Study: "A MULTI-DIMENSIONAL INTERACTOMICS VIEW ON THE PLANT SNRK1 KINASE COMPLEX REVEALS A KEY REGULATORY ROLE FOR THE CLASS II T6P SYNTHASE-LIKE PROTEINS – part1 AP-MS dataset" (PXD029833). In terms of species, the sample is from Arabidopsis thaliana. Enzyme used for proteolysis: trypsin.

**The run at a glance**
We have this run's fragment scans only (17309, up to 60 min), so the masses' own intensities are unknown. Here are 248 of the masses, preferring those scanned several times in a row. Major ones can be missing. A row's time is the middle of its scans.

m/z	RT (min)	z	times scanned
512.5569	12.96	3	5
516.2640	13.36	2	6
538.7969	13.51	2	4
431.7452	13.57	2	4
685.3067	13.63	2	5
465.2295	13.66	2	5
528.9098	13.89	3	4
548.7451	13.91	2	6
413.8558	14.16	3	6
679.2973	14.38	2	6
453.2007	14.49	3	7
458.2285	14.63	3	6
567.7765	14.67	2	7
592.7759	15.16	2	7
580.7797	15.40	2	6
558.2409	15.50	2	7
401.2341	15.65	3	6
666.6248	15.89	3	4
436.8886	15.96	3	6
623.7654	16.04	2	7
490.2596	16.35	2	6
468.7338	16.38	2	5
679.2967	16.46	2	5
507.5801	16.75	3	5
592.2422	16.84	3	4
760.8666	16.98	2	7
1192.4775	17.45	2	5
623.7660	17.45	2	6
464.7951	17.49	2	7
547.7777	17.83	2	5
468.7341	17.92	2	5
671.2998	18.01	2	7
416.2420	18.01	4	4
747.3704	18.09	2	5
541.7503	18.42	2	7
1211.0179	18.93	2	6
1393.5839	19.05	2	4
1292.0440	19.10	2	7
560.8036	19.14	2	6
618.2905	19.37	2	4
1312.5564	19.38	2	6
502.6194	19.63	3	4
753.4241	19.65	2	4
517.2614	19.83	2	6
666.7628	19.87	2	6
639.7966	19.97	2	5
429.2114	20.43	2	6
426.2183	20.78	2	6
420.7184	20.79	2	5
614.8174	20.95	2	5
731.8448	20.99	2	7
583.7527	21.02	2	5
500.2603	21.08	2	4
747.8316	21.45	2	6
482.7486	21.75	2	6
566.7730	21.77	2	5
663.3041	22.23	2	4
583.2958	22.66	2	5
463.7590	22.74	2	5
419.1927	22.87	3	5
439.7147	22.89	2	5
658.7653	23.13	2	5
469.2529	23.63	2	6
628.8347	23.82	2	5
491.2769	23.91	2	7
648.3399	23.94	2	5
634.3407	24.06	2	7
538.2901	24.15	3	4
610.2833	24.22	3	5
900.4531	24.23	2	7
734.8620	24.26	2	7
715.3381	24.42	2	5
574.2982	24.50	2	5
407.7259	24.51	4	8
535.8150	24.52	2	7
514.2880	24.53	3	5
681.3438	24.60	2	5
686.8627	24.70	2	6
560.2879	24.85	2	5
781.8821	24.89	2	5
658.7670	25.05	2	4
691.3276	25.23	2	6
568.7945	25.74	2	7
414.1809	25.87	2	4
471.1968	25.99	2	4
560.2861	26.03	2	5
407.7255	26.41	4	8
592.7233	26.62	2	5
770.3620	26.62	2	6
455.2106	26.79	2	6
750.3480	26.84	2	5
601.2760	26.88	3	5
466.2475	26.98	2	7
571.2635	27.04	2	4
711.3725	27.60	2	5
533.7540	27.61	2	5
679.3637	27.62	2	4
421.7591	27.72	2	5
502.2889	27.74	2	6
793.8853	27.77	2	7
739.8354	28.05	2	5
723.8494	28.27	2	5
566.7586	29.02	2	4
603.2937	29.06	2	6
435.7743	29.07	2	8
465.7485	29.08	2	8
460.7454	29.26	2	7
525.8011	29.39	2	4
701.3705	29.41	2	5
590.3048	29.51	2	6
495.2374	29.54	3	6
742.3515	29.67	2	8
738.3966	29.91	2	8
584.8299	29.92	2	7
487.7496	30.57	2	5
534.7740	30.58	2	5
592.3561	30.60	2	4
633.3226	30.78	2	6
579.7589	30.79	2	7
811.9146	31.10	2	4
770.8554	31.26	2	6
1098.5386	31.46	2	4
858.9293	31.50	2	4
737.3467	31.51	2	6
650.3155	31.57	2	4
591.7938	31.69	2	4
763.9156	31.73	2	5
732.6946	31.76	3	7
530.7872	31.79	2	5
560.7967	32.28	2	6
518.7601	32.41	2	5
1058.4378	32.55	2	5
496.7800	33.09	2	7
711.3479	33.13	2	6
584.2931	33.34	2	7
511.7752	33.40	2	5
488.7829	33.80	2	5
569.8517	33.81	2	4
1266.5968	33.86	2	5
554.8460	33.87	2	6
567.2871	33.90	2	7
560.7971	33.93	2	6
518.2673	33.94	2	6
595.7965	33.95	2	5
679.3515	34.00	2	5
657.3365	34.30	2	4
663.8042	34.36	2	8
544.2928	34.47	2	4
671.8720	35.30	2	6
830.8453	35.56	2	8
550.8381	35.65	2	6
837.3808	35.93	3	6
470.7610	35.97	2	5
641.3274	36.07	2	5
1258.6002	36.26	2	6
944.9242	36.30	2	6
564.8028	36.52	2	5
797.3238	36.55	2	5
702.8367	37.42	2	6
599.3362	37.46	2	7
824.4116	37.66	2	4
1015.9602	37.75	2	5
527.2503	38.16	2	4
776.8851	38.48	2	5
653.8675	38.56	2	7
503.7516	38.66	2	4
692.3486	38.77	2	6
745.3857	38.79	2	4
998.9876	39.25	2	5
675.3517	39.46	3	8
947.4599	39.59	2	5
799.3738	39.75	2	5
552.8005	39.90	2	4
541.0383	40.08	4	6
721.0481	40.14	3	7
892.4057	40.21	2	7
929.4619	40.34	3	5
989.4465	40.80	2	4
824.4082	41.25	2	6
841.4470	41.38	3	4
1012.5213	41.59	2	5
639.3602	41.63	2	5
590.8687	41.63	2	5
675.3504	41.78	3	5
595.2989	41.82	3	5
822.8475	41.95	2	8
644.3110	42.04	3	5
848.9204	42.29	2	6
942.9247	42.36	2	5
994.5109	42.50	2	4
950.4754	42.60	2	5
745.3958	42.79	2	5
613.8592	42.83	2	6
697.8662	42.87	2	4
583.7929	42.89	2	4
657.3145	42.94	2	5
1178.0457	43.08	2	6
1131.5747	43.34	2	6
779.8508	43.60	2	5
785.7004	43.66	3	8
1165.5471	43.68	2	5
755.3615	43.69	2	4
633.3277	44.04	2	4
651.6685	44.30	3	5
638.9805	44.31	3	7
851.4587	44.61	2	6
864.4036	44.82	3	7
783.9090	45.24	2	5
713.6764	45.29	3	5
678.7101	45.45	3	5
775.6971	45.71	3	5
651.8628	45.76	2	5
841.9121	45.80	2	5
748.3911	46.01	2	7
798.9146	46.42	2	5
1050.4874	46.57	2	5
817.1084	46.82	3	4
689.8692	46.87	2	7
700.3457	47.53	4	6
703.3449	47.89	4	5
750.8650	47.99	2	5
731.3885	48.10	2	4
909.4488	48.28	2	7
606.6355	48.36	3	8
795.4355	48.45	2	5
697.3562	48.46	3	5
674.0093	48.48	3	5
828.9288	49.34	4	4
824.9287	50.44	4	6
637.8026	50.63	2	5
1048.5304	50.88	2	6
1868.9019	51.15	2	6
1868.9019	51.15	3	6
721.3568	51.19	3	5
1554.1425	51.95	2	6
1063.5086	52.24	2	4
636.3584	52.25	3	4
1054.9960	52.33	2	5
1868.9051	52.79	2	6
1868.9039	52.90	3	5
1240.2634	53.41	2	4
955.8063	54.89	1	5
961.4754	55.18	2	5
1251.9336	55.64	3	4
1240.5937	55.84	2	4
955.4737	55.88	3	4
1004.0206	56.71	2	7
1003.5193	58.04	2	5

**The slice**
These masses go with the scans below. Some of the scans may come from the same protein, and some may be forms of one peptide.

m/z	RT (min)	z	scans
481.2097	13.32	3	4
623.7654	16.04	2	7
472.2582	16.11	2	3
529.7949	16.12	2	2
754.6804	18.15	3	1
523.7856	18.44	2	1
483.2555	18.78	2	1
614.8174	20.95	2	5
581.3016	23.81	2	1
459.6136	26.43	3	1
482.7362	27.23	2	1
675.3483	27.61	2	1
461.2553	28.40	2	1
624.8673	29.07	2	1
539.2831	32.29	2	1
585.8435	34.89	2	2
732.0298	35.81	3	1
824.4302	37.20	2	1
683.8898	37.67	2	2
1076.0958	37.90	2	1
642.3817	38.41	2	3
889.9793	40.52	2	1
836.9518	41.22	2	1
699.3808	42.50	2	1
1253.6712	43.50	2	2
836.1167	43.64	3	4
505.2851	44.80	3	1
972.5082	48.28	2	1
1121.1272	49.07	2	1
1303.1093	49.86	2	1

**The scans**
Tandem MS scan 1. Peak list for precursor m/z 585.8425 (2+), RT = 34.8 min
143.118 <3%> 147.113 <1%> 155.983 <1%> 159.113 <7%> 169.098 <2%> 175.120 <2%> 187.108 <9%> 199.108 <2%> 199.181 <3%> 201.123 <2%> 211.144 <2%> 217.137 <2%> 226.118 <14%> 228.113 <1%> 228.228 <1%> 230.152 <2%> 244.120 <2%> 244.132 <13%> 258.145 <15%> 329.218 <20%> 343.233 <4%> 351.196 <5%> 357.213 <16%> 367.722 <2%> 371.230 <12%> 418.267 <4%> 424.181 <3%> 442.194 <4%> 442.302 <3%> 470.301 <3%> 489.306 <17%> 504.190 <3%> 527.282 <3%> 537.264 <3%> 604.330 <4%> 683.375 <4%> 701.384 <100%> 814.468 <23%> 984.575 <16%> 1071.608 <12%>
Rank 1: VSGLIPDAGTLK (prob. 99%)
From: Water stress and hypersensitive response domain-containing protein (AXX17_At2g41600, A0A178VUS5)
Peaks accounted for:
147.113	y(1)
418.267	y(4)
489.306	y(5)
604.330	y(6)
701.384	y(7)
351.196	y(7)++
814.468	y(8)
984.575	y(10)
1071.608	y(11)
187.108	b(2)
244.132	b(3)
357.213	b(4)
470.301	b(5)
343.233	y(3)-H2O
683.375	y(7)-H2O
169.098	b(2)-H2O
226.118	b(3)-H2O
159.113	a(2)
329.218	a(4)
442.302	a(5)
211.144	int(IP)
258.145	int(SGL)
371.230	int(SGLI)
442.194	int(PDAGT)

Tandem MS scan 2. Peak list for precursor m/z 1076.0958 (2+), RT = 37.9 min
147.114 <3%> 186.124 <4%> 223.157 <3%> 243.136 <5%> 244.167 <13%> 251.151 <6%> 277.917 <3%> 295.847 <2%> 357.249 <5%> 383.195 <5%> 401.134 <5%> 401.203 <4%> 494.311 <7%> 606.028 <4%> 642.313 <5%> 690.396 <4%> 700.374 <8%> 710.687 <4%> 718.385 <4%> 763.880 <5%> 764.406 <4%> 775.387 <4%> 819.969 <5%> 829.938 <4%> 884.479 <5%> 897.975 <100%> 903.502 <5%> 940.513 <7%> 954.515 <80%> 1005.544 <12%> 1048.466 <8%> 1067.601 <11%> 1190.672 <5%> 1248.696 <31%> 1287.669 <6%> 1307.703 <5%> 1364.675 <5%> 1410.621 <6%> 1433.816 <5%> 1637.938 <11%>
Rank 1: LEGTIGFGKPTADVSAIHIPK (prob. 99%)
From: Water stress and hypersensitive response domain-containing protein (AXX17_At2g41600, A0A178VUS5)
Peaks accounted for:
147.114	y(1)
244.167	y(2)
357.249	y(3)
494.311	y(4)
1248.696	y(12)
1433.816	y(14)
243.136	b(2)
401.203	b(4)
718.385	b(7)
775.387	b(8)
903.502	b(9)
1287.669	b(13)
897.975	b(18)++
954.515	b(19)++
383.195	b(4)-H2O
700.374	b(7)-H2O
1067.601	precursor-NH3++
186.124	int(GK)
223.157	int(IH-CO)
251.151	int(IH)

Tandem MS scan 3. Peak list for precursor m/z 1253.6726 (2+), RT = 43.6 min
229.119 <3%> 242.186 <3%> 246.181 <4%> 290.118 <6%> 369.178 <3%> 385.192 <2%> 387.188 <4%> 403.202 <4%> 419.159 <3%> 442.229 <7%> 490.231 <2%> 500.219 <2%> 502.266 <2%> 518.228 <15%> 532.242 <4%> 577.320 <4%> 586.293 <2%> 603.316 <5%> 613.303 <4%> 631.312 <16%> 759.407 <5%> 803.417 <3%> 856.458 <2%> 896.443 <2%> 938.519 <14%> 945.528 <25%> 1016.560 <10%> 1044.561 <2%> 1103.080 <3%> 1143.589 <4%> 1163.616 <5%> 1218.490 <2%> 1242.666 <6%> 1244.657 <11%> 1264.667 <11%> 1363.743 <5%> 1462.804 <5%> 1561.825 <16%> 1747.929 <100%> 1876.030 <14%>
Rank 1: VETGMIKPGMVVTFAPTGLTTEVK (prob. 99%)
From: Elongation factor 1-alpha 1 (A1, P0DH99)
Peaks accounted for:
246.181	y(2)
577.320	y(5)
945.528	y(9)
1016.560	y(10)
1163.616	y(11)
1264.667	y(12)
1363.743	y(13)
1462.804	y(14)
1747.929	y(17)
1876.030	y(18)
938.519	y(18)++
229.119	b(2)
387.188	b(4)
518.228	b(5)
631.312	b(6)
759.407	b(7)
856.458	b(8)
1143.589	b(11)
1242.666	b(12)
1561.825	b(15)
369.178	b(4)-H2O
500.219	b(5)-H2O
613.303	b(6)-H2O
896.443	b(9)-NH3
490.231	a(5)
603.316	a(6)
1244.657	precursor-H2O++
242.186	int(IK)
290.118	int(TGM)
385.192	int(PGMV)
403.202	int(TGMI)
419.159	int(ETGM)

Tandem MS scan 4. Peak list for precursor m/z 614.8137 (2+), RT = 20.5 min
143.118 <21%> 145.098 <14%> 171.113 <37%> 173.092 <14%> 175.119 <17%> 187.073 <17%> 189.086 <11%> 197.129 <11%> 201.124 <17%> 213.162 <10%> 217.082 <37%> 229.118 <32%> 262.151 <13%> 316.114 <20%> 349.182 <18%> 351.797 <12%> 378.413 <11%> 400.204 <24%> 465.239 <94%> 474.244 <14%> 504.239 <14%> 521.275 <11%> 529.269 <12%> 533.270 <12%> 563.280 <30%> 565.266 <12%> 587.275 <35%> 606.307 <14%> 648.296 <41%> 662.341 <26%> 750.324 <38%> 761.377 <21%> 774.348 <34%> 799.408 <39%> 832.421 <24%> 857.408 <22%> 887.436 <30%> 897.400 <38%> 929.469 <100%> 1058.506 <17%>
Rank 1: VAEPAIDEQTR (prob. 99%)
From: Exportin-2 (CAS, Q9ZPY7)
Peaks accounted for:
175.119	y(1)
533.270	y(4)
648.296	y(5)
761.377	y(6)
832.421	y(7)
929.469	y(8)
465.239	y(8)++
1058.506	y(9)
171.113	b(2)
143.118	a(2)
606.307	precursor-NH3++

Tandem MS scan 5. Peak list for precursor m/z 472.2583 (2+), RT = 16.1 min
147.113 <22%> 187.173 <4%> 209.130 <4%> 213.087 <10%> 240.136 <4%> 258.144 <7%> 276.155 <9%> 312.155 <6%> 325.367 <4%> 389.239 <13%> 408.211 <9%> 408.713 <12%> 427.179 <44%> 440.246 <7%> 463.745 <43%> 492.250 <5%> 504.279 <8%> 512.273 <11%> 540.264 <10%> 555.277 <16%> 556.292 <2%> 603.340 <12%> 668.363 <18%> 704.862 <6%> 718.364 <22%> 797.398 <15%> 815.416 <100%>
Rank 1: KPDVDIEK (prob. 99%)
From: Water stress and hypersensitive response domain-containing protein (AXX17_At2g41600, A0A178VUS5)
Peaks accounted for:
147.113	y(1)
276.155	y(2)
389.239	y(3)
603.340	y(5)
718.364	y(6)
815.416	y(7)
408.211	y(7)++
440.246	b(4)
555.277	b(5)
668.363	b(6)
797.398	b(7)
258.144	y(2)-H2O
209.130	b(2)-NH3
463.745	precursor-NH3++
213.087	int(PD)
312.155	int(PDV)
427.179	int(PDVD)
540.264	int(PDVDI)

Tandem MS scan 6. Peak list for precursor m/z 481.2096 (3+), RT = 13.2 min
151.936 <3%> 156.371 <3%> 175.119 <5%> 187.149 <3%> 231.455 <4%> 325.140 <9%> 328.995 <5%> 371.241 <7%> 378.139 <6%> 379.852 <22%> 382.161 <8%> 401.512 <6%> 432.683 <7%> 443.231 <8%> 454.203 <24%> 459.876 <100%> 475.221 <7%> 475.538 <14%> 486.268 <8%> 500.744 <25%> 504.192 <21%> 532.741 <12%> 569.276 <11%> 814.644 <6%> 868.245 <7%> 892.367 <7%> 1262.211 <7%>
Rank 1: (-17.03)-QEHDRNEDM(+15.99)IR (prob. 99%)
From: Cullin-associated NEDD8-dissociated protein 1 (CAND1, Q8L5Y6)
Peaks accounted for:
175.119	y(1)
475.221	y(7)++
532.741	y(8)++
378.139	b(3)
325.140	b(5)++
382.161	b(6)++
892.367	b(7)
504.192	b(8)++
371.241	y(3)-CH4SO
486.268	y(4)-CH4SO
443.231	y(7)-CH4SO++
500.744	y(8)-CH4SO++
459.876	precursor-CH4SO+++
475.538	precursor-NH3+++

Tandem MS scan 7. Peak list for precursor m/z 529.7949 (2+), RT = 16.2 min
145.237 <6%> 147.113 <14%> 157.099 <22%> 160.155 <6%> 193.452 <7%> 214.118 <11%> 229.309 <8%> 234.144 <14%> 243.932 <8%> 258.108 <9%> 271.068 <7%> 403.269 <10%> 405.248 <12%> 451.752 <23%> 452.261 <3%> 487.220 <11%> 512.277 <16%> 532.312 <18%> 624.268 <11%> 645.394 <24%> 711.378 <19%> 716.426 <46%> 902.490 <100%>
Rank 1: GVGEAIEAGKK (prob. 99%)
From: 2,3-bisphosphoglycerate-dependent phosphoglycerate mutase 2 (gpmA2, F4I8M8)
Peaks accounted for:
147.113	y(1)
403.269	y(4)
532.312	y(5)
645.394	y(6)
716.426	y(7)
902.490	y(9)
451.752	y(9)++
157.099	b(2)
214.118	b(3)
258.108	int(GEA)

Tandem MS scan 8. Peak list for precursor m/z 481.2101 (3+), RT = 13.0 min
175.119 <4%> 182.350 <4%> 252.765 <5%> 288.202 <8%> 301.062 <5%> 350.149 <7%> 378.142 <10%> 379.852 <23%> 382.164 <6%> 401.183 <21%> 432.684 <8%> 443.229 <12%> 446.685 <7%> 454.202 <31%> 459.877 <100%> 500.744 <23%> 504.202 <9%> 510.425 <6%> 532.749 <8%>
Same precursor as scan 6 and at about the same time. Recurring here: scan 6's b(3), b(6)++, b(8)++, y(1) and y(8)++.
Rank 1: (-17.03)-QEHDRNEDM(+15.99)IR (prob. 99%)
From: Cullin-associated NEDD8-dissociated protein 1 (CAND1, Q8L5Y6)
Peaks accounted for:
175.119	y(1)
288.202	y(2)
532.749	y(8)++
378.142	b(3)
382.164	b(6)++
446.685	b(7)++
504.202	b(8)++
350.149	a(3)

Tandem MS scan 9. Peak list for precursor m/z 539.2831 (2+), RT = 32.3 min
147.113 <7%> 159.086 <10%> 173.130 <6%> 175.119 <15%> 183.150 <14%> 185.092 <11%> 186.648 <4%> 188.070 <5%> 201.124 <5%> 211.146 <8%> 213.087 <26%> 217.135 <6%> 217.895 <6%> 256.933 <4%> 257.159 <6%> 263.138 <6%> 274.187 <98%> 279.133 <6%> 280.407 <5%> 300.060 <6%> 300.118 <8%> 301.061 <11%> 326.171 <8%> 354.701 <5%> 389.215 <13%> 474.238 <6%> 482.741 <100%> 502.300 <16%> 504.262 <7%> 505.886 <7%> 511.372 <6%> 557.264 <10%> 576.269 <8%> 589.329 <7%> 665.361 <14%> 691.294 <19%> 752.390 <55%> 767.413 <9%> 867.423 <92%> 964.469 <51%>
Rank 1: LPDSYLDVR (prob. 99%)
From: Multiple organellar RNA editing factor 8, chloroplastic/mitochondrial (MORF8, Q9LKA5)
Peaks accounted for:
175.119	y(1)
274.187	y(2)
389.215	y(3)
502.300	y(4)
665.361	y(5)
752.390	y(6)
867.423	y(7)
964.469	y(8)
482.741	y(8)++
211.146	b(2)
326.171	b(3)
576.269	b(5)
257.159	y(2)-NH3
183.150	a(2)
185.092	int(PD-CO)
213.087	int(PD)
300.118	int(PDS)
691.294	int(PDSYLD)

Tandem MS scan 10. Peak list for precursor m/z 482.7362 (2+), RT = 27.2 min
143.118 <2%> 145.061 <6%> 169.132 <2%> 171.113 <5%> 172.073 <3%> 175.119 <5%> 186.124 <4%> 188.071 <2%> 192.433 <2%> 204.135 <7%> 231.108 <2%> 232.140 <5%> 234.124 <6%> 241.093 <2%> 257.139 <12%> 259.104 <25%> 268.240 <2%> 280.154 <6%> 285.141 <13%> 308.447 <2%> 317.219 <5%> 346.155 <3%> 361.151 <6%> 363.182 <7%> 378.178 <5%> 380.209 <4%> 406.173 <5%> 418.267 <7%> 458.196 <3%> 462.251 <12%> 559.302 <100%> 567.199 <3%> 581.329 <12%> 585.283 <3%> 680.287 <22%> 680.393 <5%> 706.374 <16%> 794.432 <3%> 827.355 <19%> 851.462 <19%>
Rank 1: SNGFAFHGK (prob. 75%); or anything else (prob. 25%)
From: Pentatricopeptide repeat-containing protein At5g15300 (PCMP-E40, Q9LXF2), if the peptide is right
Peaks accounted for:
204.135	y(2)
559.302	y(5)
280.154	y(5)++
706.374	y(6)
259.104	b(3)
406.173	b(4)
186.124	y(2)-H2O
241.093	b(3)-H2O
231.108	a(3)
378.178	a(4)
172.073	int(NG)

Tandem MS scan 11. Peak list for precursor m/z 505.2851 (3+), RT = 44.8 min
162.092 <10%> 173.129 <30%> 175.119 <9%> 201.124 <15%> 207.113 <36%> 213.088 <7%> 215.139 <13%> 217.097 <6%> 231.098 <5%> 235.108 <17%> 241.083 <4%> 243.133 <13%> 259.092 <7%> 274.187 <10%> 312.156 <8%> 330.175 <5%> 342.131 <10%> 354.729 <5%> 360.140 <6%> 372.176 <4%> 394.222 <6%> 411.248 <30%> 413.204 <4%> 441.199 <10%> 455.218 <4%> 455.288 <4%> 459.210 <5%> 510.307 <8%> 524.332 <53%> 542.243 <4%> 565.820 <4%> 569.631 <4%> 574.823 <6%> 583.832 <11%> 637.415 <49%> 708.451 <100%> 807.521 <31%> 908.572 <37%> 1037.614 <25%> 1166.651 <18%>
Rank 1: FSLEETVAILHVR (prob. 99%)
From: Water stress and hypersensitive response domain-containing protein (AXX17_At2g41600, A0A178VUS5)
Peaks accounted for:
175.119	y(1)
274.187	y(2)
411.248	y(3)
524.332	y(4)
637.415	y(5)
708.451	y(6)
354.729	y(6)++
807.521	y(7)
908.572	y(8)
1037.614	y(9)
1166.651	y(10)
583.832	y(10)++
235.108	b(2)
394.222	y(3)-NH3
510.307	y(9)-H2O++
574.823	y(10)-H2O++
217.097	b(2)-H2O
207.113	a(2)
173.129	int(SL-CO)
201.124	int(SL)
213.088	int(ET-H2O)
215.139	int(LE-CO)
231.098	int(ET)
241.083	int(EE-H2O)
243.133	int(LE)
259.092	int(EE)
342.131	int(EET-H2O)
360.140	int(EET)
372.176	int(LEE)
459.210	int(SLEE)

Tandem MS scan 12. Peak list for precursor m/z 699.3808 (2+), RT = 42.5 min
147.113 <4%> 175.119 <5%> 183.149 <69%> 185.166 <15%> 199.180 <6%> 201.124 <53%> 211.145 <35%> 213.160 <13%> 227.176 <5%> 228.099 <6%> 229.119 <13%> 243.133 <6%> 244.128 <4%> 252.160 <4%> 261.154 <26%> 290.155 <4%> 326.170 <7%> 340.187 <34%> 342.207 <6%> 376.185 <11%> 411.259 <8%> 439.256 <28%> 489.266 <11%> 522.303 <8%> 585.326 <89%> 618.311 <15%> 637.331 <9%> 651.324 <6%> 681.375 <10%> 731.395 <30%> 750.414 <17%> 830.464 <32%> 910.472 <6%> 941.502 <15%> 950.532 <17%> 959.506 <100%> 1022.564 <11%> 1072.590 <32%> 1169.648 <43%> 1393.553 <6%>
Rank 1: DIPIEVLELDNK (prob. 99%)
From: Eukaryotic translation initiation factor 3 subunit B (TIF3B1, Q9C5Z1)
Peaks accounted for:
147.113	y(1)
261.154	y(2)
376.185	y(3)
489.266	y(4)
618.311	y(5)
731.395	y(6)
830.464	y(7)
959.506	y(8)
1072.590	y(9)
1169.648	y(10)
585.326	y(10)++
229.119	b(2)
326.170	b(3)
439.256	b(4)
244.128	y(2)-NH3
941.502	y(8)-H2O
201.124	a(2)
411.259	a(4)
183.149	int(IP-CO)
185.166	int(VL-CO)
211.145	int(IP)
213.160	int(VL)
243.133	int(IE)
340.187	int(PIE)
Probably mixed in: SSAEATVIDIFSR/2 at m/z 698.36, with y(1) 175.119, y(4) 522.303, y(5) 637.331, y(6) 750.414, y(8) 950.532

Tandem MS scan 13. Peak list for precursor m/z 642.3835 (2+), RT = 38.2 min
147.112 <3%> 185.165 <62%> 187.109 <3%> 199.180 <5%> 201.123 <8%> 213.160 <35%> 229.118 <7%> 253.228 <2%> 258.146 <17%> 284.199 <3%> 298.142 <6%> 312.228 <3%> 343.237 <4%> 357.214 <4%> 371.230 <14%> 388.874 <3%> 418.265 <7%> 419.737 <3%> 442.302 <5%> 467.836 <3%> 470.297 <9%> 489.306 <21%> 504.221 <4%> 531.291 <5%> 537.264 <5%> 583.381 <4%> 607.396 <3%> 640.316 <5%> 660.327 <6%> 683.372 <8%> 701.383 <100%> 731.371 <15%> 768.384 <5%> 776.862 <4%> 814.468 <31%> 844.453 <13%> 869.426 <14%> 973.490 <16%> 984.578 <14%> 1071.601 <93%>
Compared with scan 1, this peptide measures about 113.08 Da heavier. Shared peaks include that scan's y(1), y(4), y(5), y(7), y(8), y(10) and y(11). Shifted by that mass: scan 1's b(3) to 357.214 (b(4) here), b(4) to 470.297 (b(5) here), b(5) to 583.381 (b(6) here).
Rank 1: LVSGLIPDAGTLK (prob. 99%)
From: Water stress and hypersensitive response domain-containing protein (AXX17_At2g41600, A0A178VUS5)
Peaks accounted for:
147.112	y(1)
418.265	y(4)
489.306	y(5)
701.383	y(7)
814.468	y(8)
984.578	y(10)
1071.601	y(11)
213.160	b(2)
357.214	b(4)
470.297	b(5)
583.381	b(6)
343.237	y(3)-H2O
683.372	y(7)-H2O
185.165	a(2)
442.302	a(5)
187.109	int(VS)
258.146	int(SGL)
284.199	int(GLI)
371.230	int(SGLI)
Probably mixed in: VLVELAELQDR/2 at m/z 642.86, with b(3) 312.228, y(4) 531.291, y(5) 660.327, y(6) 731.371, y(7) 844.453, y(8) 973.490

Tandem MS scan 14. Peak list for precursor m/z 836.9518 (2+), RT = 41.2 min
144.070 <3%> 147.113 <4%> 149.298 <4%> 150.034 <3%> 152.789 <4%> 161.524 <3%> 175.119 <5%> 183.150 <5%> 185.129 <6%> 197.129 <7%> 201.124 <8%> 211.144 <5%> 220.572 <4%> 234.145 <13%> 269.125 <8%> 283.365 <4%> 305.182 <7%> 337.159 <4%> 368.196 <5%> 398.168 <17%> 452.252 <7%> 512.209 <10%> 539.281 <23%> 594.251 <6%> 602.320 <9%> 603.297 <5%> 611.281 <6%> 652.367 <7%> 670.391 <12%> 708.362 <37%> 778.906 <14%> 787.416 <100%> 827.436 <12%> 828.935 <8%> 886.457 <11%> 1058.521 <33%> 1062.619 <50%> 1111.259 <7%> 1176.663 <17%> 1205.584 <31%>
Rank 1: VPGNENPSILISFASK (prob. 99%)
From: Clathrin heavy chain 1 (CHC1, Q0WNJ6) (or a close relative)
Peaks accounted for:
147.113	y(1)
234.145	y(2)
305.182	y(3)
452.252	y(4)
539.281	y(5)
652.367	y(6)
1062.619	y(10)
1176.663	y(11)
787.416	y(15)++
197.129	b(2)
368.196	b(4)
611.281	b(6)
778.906	y(15)-NH3++
594.251	b(6)-NH3
201.124	int(SI)
269.125	int(PGN)
398.168	int(PGNE)
512.209	int(PGNEN)

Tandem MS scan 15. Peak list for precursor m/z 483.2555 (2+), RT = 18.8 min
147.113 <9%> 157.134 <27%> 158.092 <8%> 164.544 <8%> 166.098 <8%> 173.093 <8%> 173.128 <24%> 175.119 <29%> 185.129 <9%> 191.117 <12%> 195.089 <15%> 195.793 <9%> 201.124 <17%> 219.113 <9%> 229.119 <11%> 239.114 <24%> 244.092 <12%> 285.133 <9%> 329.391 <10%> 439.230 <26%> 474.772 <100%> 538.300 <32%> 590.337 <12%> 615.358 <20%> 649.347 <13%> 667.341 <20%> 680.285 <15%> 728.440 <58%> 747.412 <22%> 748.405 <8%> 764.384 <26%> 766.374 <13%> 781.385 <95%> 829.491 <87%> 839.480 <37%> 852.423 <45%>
Rank 1: LANEVTYR (prob. 99%)
From: DNA helicase (C24_LOCUS7248, A0A5S9WWT1)
Peaks accounted for:
175.119	y(1)
439.230	y(3)
538.300	y(4)
667.341	y(5)
781.385	y(6)
852.423	y(7)
185.129	b(2)
158.092	y(1)-NH3
157.134	a(2)

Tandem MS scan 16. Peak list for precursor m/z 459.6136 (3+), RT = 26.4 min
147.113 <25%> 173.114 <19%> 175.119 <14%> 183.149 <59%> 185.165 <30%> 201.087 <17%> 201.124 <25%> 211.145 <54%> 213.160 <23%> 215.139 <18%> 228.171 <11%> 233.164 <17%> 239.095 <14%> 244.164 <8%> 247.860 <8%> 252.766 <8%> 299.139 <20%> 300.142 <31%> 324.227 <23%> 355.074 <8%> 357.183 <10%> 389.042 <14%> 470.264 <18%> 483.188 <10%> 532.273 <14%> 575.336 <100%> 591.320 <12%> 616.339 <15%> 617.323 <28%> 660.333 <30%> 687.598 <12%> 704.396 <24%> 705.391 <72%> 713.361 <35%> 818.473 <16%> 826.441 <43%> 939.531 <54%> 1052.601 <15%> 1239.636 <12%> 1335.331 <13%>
Rank 1: KVPIILHNESVK (prob. 99%)
From: 2,3-bisphosphoglycerate-dependent phosphoglycerate mutase 2 (gpmA2, F4I8M8)
Peaks accounted for:
147.113	y(1)
713.361	y(6)
357.183	y(6)++
826.441	y(7)
939.531	y(8)
470.264	y(8)++
1052.601	y(9)
575.336	y(10)++
228.171	b(2)
211.145	b(2)-NH3
324.227	b(6)-NH3++

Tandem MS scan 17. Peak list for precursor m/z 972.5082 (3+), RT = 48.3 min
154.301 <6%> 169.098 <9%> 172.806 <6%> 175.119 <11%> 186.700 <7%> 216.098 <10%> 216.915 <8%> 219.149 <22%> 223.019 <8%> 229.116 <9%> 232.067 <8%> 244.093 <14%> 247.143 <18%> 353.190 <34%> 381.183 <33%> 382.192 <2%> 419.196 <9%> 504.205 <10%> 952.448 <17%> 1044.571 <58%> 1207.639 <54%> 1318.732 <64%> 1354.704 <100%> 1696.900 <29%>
Rank 1: no reliable match

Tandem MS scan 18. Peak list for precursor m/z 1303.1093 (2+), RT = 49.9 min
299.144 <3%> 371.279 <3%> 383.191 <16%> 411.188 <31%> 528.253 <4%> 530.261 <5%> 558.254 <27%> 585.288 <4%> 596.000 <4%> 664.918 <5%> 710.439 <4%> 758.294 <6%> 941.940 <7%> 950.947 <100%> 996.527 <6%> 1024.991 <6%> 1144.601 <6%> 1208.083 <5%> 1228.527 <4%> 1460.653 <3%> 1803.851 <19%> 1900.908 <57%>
Rank 1: (-17.03)-QADLFFPPDFADDFPVAMQVSHK (prob. 60%); or anything else (prob. 40%)
From: Clathrin heavy chain 1 (CHC1, Q0WNJ6) (or a close relative), if the peptide is right
Peaks accounted for:
996.527	y(9)
1803.851	y(16)
1900.908	y(17)
950.947	y(17)++
411.188	b(4)
558.254	b(5)
941.940	y(17)-H2O++
383.191	a(4)
530.261	a(5)

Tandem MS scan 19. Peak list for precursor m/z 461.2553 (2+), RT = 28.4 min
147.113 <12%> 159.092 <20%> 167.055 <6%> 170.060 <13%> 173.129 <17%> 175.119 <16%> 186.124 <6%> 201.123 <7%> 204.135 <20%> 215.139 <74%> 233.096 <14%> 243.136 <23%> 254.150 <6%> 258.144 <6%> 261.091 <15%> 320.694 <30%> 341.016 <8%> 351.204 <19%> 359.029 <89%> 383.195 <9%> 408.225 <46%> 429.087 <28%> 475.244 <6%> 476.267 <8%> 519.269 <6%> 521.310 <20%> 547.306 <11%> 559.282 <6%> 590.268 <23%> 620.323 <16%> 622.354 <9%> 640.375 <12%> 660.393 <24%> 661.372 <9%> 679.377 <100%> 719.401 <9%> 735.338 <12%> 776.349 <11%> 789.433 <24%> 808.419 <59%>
Against scan 2, the neutral mass is about 1229.68 Da lighter. Recurring here: scan 2's b(2) and y(1). Shifted by that mass: scan 2's y(14) to 204.135 (y(2) here).
Rank 1: LEGTIGFGK (prob. 99%)
From: Water stress and hypersensitive response domain-containing protein (AXX17_At2g41600, A0A178VUS5)
Peaks accounted for:
147.113	y(1)
204.135	y(2)
351.204	y(3)
408.225	y(4)
521.310	y(5)
622.354	y(6)
679.377	y(7)
808.419	y(8)
243.136	b(2)
186.124	y(2)-H2O
661.372	y(7)-H2O
383.195	b(4)-H2O
215.139	a(2)

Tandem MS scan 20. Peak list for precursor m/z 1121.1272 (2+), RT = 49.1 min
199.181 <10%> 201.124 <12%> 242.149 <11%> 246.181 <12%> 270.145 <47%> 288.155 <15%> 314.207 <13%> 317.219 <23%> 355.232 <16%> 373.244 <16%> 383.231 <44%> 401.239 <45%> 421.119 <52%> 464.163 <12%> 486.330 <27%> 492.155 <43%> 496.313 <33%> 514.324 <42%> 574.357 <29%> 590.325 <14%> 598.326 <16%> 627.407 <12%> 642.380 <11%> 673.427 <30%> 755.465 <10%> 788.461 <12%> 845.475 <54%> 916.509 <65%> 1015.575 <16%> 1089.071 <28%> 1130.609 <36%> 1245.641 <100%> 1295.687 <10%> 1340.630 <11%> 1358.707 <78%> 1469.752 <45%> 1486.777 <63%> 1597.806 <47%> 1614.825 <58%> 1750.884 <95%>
Rank 1: LSSIILQQLDDVAGDVSGLAVK (prob. 99%)
From: Cullin-associated NEDD8-dissociated protein 1 (CAND1, Q8L5Y6)
Peaks accounted for:
246.181	y(2)
317.219	y(3)
574.357	y(6)
673.427	y(7)
788.461	y(8)
845.475	y(9)
916.509	y(10)
1015.575	y(11)
1130.609	y(12)
1245.641	y(13)
1358.707	y(14)
1486.777	y(15)
1614.825	y(16)
201.124	b(2)
288.155	b(3)
401.239	b(4)
514.324	b(5)
627.407	b(6)
755.465	b(7)
1469.752	y(15)-NH3
1597.806	y(16)-NH3
270.145	b(3)-H2O
383.231	b(4)-H2O
496.313	b(5)-H2O
373.244	a(4)
486.330	a(5)
242.149	int(LQ)
314.207	int(SII)
355.232	int(ILQ)

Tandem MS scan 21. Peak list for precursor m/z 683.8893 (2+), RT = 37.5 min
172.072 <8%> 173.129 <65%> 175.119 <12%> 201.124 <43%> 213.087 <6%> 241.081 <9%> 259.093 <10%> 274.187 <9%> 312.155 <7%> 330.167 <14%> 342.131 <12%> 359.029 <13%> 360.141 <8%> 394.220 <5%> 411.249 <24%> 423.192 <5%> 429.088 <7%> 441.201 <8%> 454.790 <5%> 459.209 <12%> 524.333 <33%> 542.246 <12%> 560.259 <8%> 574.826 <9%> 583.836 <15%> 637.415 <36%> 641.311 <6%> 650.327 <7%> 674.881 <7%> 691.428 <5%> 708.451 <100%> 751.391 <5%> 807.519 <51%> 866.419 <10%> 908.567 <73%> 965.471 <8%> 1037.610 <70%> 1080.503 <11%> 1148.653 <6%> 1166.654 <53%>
Compared with scan 11, the neutral mass is about 147.07 Da lighter. Recurring here: scan 11's y(4), y(5), y(6), y(7), y(8), y(9), y(10) and y(10)++.
Rank 1: SLEETVAILHVR (prob. 99%)
From: Water stress and hypersensitive response domain-containing protein (AXX17_At2g41600, A0A178VUS5)
Peaks accounted for:
175.119	y(1)
274.187	y(2)
411.249	y(3)
524.333	y(4)
637.415	y(5)
708.451	y(6)
807.519	y(7)
908.567	y(8)
454.790	y(8)++
1037.610	y(9)
1166.654	y(10)
583.836	y(10)++
201.124	b(2)
330.167	b(3)
459.209	b(4)
560.259	b(5)
394.220	y(3)-NH3
691.428	y(6)-NH3
1148.653	y(10)-H2O
574.826	y(10)-H2O++
312.155	b(3)-H2O
441.201	b(4)-H2O
542.246	b(5)-H2O
641.311	b(6)-H2O
173.129	a(2)
674.881	precursor-H2O++
241.081	int(EE-H2O)
259.093	int(EE)
342.131	int(EET-H2O)
360.141	int(EET)

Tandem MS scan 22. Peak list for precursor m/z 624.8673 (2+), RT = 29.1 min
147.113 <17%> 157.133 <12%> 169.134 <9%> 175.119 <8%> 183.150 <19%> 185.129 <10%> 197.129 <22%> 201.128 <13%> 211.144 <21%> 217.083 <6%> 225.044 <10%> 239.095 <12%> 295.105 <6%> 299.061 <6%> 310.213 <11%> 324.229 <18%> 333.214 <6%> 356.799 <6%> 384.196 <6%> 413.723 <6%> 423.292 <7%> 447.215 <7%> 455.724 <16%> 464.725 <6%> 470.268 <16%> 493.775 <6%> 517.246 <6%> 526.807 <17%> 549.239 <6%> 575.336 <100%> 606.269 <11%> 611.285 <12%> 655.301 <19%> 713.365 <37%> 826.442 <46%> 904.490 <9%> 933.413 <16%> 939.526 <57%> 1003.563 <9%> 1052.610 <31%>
Compared with scan 16, this peptide measures about 128.10 Da lighter. The peaks in common include scan 16's y(1), y(6), y(7), y(8), y(8)++, y(9) and y(10)++.
Rank 1: VPIILHNESVK (prob. 99%)
From: 2,3-bisphosphoglycerate-dependent phosphoglycerate mutase 2 (gpmA2, F4I8M8)
Peaks accounted for:
147.113	y(1)
333.214	y(3)
713.365	y(6)
826.442	y(7)
413.723	y(7)++
939.526	y(8)
470.268	y(8)++
1052.610	y(9)
526.807	y(9)++
575.336	y(10)++
197.129	b(2)
310.213	b(3)
423.292	b(4)
1003.563	b(9)
493.775	b(9)-NH3++
169.134	a(2)
183.150	int(PI-CO)
211.144	int(PI)
217.083	int(ES)
324.229	int(PII)

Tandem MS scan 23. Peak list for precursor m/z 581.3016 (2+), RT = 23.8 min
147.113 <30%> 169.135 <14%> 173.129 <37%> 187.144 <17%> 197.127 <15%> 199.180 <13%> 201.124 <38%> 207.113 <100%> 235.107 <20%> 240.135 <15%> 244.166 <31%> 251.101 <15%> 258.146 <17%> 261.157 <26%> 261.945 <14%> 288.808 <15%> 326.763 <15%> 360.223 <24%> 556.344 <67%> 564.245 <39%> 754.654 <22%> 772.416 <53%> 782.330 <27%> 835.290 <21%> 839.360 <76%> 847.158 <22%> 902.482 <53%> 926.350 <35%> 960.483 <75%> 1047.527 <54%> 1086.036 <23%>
Rank 1: LSGMSEPVVNK selected as M+1 (prob. 99%)
From: Mitochondrial import inner membrane translocase subunit TIM44-2 (TIM44-2, Q5XF06) (or a close relative)
Peaks accounted for:
147.113	y(1)
261.157	y(2)
360.223	y(3)
556.344	y(5)
772.416	y(7)
960.483	y(9)
1047.527	y(10)
201.124	b(2)
258.146	b(3)
240.135	b(3)-H2O
173.129	a(2)
169.135	int(PV-CO)
197.127	int(PV)

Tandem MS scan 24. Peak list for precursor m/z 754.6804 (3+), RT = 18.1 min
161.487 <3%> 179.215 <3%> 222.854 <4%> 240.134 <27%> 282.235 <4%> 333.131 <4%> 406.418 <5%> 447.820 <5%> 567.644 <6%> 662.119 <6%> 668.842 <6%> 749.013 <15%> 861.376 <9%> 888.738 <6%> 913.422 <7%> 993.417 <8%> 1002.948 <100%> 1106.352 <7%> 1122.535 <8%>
Rank 1: EKPSVAEGDKEVEEEDNETK (prob. 60%); or anything else (prob. 40%)
From: Ribonucleoside-diphosphate reductase large subunit (RNR1, Q9SJ20), if the peptide is right
Peaks accounted for:
993.417	y(8)
861.376	y(15)++
1002.948	y(18)++
913.422	b(9)
240.134	b(2)-H2O
749.013	precursor-NH3+++

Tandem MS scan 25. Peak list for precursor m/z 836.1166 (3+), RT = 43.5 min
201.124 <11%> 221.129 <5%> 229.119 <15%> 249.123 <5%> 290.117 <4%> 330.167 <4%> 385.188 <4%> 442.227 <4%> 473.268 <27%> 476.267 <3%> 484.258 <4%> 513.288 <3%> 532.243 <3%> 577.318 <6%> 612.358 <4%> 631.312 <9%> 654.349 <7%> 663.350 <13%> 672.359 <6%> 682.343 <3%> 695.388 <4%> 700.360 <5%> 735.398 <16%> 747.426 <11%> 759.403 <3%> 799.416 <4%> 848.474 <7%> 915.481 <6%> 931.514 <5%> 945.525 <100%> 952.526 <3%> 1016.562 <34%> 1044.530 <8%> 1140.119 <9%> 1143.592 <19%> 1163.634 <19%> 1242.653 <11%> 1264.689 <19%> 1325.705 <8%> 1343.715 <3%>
The same neutral mass as scan 3, in a different charge state and at about the same time. Recurring here: that scan's b(7), b(11), b(12), y(5), y(9), y(10), y(11) and y(12).
Rank 1: VETGMIKPGMVVTFAPTGLTTEVK (prob. 99%)
From: Elongation factor 1-alpha 1 (A1, P0DH99)
Peaks accounted for:
476.267	y(4)
577.318	y(5)
747.426	y(7)
848.474	y(8)
945.525	y(9)
473.268	y(9)++
1016.562	y(10)
1163.634	y(11)
1264.689	y(12)
229.119	b(2)
330.167	b(3)
631.312	b(6)
759.403	b(7)
1044.530	b(10)
1143.592	b(11)
1242.653	b(12)
1343.715	b(13)
672.359	b(13)++
1325.705	b(13)-H2O
663.350	b(13)-H2O++
201.124	a(2)
221.129	int(TF-CO)
249.123	int(TF)
290.117	int(TGM)
385.188	int(PGMV)
484.258	int(PGMVV)

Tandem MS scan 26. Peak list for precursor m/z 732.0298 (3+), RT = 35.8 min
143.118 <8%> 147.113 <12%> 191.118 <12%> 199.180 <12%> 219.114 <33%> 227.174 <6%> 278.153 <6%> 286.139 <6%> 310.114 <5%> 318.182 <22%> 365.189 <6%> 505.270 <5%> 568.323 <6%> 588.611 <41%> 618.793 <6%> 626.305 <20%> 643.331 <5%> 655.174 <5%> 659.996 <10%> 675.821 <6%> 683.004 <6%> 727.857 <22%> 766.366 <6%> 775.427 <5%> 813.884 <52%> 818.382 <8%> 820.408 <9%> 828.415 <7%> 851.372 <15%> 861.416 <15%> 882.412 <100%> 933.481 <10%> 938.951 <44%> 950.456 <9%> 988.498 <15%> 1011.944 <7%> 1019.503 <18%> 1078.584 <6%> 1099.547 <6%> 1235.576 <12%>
Rank 1: FAVIHGDQPRPDVSFYSMK (prob. 99%)
From: Eukaryotic translation initiation factor 3 subunit B (TIF3B1, Q9C5Z1)
Peaks accounted for:
147.113	y(1)
278.153	y(2)
365.189	y(3)
861.416	y(7)
727.857	y(12)++
813.884	y(14)++
882.412	y(15)++
938.951	y(16)++
626.305	y(16)+++
988.498	y(17)++
683.004	y(18)+++
219.114	b(2)
318.182	b(3)
568.323	b(5)
950.456	b(17)-NH3++
191.118	a(2)
310.114	int(HGD)

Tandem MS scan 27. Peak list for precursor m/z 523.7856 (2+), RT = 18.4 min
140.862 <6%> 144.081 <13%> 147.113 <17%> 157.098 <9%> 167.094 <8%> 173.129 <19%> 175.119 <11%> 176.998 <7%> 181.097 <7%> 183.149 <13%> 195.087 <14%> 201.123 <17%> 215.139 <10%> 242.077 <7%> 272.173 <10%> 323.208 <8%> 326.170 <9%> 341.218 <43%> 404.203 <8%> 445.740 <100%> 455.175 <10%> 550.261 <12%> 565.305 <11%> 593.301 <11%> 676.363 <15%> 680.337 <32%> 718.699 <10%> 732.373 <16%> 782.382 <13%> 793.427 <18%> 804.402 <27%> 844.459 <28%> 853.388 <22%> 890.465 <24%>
Rank 1: GVPLDSHPPK (prob. 99%)
From: Ribonucleoside-diphosphate reductase large subunit (RNR1, Q9SJ20)
Peaks accounted for:
147.113	y(1)
341.218	y(3)
565.305	y(5)
680.337	y(6)
793.427	y(7)
890.465	y(8)
445.740	y(8)++
157.098	b(2)
323.208	y(3)-H2O
326.170	int(PLD)
550.261	int(PLDSH)

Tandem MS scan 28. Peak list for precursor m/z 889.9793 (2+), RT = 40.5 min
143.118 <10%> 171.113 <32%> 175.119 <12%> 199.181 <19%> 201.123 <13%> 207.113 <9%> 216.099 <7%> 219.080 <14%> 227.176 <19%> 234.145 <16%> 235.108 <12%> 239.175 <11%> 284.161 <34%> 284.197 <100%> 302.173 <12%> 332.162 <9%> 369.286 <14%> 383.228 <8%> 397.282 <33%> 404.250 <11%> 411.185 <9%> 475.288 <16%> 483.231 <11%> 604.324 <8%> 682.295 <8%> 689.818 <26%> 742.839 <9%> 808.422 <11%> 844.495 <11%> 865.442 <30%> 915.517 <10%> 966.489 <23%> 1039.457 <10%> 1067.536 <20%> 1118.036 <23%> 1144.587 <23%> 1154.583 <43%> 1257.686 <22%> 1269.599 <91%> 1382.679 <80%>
Rank 1: AVLIIDSTTGGFEAGISK (prob. 99%)
From: Elongation factor 1-alpha 1 (A1, P0DH99)
Peaks accounted for:
234.145	y(2)
404.250	y(4)
475.288	y(5)
808.422	y(8)
865.442	y(9)
966.489	y(10)
1067.536	y(11)
1269.599	y(13)
1382.679	y(14)
171.113	b(2)
284.197	b(3)
397.282	b(4)
143.118	a(2)
369.286	a(4)
199.181	int(LI-CO)
201.123	int(IS)
216.099	int(TGG)
227.176	int(LI)

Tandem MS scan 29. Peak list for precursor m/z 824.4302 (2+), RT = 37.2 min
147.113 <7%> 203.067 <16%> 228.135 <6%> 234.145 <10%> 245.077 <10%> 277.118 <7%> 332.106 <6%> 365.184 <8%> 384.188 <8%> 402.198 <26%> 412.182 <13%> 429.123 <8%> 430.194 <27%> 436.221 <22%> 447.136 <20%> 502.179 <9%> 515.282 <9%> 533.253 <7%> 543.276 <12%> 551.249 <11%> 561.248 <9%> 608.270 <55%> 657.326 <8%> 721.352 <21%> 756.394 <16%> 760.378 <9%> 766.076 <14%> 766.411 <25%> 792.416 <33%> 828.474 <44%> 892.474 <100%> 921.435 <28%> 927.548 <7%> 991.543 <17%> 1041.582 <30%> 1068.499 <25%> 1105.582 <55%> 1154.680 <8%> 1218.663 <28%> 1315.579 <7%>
Rank 1: N(+0.98)GSGLINVPM(+15.99)TFRPK (prob. 80%); or anything else (prob. 20%)
From: Water stress and hypersensitive response domain-containing protein (AXX17_At2g41600, A0A178VUS5), if the peptide is right
Peaks accounted for:
147.113	y(1)
892.474	y(7)
991.543	y(8)
1105.582	y(9)
1218.663	y(10)
430.194	b(5)
543.276	b(6)
657.326	b(7)
756.394	b(8)
828.474	y(7)-CH4SO
927.548	y(8)-CH4SO
1041.582	y(9)-CH4SO
412.182	b(5)-H2O
402.198	a(5)
515.282	a(6)

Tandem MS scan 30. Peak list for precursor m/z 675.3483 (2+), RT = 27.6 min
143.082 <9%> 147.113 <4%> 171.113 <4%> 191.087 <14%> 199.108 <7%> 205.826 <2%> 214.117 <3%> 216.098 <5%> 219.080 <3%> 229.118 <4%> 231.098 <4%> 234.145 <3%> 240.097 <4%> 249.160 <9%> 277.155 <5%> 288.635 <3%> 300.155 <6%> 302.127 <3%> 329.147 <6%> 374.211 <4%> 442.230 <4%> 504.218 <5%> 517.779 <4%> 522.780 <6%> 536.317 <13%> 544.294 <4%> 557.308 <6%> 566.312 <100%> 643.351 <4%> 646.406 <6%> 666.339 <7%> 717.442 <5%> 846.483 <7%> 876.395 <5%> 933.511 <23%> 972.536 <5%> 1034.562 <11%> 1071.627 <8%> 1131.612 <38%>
Rank 1: SMPTSEAFRPVK (prob. 99%)
From: Zinc finger CCCH domain-containing protein 24 (At2g28450, Q8L7S3)
Peaks accounted for:
147.113	y(1)
646.406	y(5)
717.442	y(6)
846.483	y(7)
933.511	y(8)
1034.562	y(9)
517.779	y(9)++
1131.612	y(10)
566.312	y(10)++
219.080	b(2)
504.218	b(5)
557.308	y(10)-H2O++
191.087	a(2)
666.339	precursor-H2O++
171.113	int(PT-CO)
199.108	int(PT)

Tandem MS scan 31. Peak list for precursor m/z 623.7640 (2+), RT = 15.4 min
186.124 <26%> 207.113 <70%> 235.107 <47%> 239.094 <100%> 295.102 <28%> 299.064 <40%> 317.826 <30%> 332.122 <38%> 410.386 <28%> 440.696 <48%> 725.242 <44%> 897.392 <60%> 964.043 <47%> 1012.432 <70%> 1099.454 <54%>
Rank 1: FSDSSVQSDM(+15.99)K (prob. 60%); or FSDASVQSDM(+31.99)K (prob. 5%); or anything else (prob. 35%)
The fragments do not clearly separate these candidates.
From: Heat shock 70 kDa protein 1 (HSP70-1, P22953), if the peptide is right
Peaks accounted for (first sequence):
897.392	y(8)
1012.432	y(9)
1099.454	y(10)
235.107	b(2)
440.696	y(8)-NH3++
332.122	b(3)-H2O
207.113	a(2)

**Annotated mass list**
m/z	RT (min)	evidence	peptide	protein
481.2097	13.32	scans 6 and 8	(-17.03)-QEHDRNEDM(+15.99)IR	CAND1
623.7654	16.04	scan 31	FSDSSVQSDM(+15.99)K (uncertain)	HSP70-1, if the peptide is right
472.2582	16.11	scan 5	KPDVDIEK	Water stress and hypersensitive response domain-containing protein (A0A178VUS5)
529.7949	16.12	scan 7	GVGEAIEAGKK	gpmA2
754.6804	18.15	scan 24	EKPSVAEGDKEVEEEDNETK (uncertain)	RNR1, if the peptide is right
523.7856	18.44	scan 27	GVPLDSHPPK	RNR1
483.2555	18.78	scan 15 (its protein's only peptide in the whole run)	LANEVTYR	DNA helicase (A0A5S9WWT1) (rests on one peptide)
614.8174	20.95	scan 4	VAEPAIDEQTR	CAS
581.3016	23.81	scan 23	LSGMSEPVVNK selected as M+1	TIM44-2 (or a close relative)
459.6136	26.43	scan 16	KVPIILHNESVK	gpmA2
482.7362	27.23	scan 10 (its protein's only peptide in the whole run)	SNGFAFHGK (uncertain)	PCMP-E40, if the peptide is right (rests on one peptide)
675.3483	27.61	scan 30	SMPTSEAFRPVK	At2g28450
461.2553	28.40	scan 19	LEGTIGFGK	Water stress and hypersensitive response domain-containing protein (A0A178VUS5)
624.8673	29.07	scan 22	VPIILHNESVK	gpmA2
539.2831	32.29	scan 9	LPDSYLDVR	MORF8
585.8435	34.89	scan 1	VSGLIPDAGTLK	Water stress and hypersensitive response domain-containing protein (A0A178VUS5)
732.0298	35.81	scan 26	FAVIHGDQPRPDVSFYSMK	TIF3B1
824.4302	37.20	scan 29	N(+0.98)GSGLINVPM(+15.99)TFRPK (uncertain)	Water stress and hypersensitive response domain-containing protein (A0A178VUS5), if the peptide is right
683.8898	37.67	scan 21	SLEETVAILHVR	Water stress and hypersensitive response domain-containing protein (A0A178VUS5)
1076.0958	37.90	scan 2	LEGTIGFGKPTADVSAIHIPK	Water stress and hypersensitive response domain-containing protein (A0A178VUS5)
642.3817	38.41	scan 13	LVSGLIPDAGTLK	Water stress and hypersensitive response domain-containing protein (A0A178VUS5)
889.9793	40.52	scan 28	AVLIIDSTTGGFEAGISK	A1
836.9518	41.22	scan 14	VPGNENPSILISFASK	CHC1 (or a close relative)
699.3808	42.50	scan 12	DIPIEVLELDNK	TIF3B1
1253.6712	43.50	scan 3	VETGMIKPGMVVTFAPTGLTTEVK	A1
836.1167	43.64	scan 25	VETGMIKPGMVVTFAPTGLTTEVK	A1
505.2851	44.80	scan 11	FSLEETVAILHVR	Water stress and hypersensitive response domain-containing protein (A0A178VUS5)
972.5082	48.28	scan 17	unlabelled	-
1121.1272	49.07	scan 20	LSSIILQQLDDVAGDVSGLAVK	CAND1
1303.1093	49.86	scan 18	(-17.03)-QADLFFPPDFADDFPVAMQVSHK (uncertain)	CHC1 (or a close relative), if the peptide is right

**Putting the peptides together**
- Scans 1, 2, 5, 11, 13, 19 and 21: 7 peptides of Water stress and hypersensitive response domain-containing protein (AXX17_At2g41600, A0A178VUS5). These scans cover residues 57-77, 115-127, 191-198 and 204-216 of its 325 residues. Scan 29 may belong here too.
- Scans 3, 25 and 28: 2 peptides of Elongation factor 1-alpha 1 (A1, P0DH99). These scans cover residues 112-129 and 255-278 of its 449 residues.
- Scans 6, 8 and 20: 2 peptides of Cullin-associated NEDD8-dissociated protein 1 (CAND1, Q8L5Y6). These scans cover residues 49-70 and 1165-1175 of its 1219 residues.
- Scans 7, 16 and 22: 3 peptides of 2,3-bisphosphoglycerate-dependent phosphoglycerate mutase 2 (gpmA2, F4I8M8). These scans cover residues 109-119 and 151-162 of its 332 residues.
- Scans 12 and 26: 2 peptides of Eukaryotic translation initiation factor 3 subunit B (TIF3B1, Q9C5Z1). These scans cover residues 448-459 and 475-493 of its 712 residues.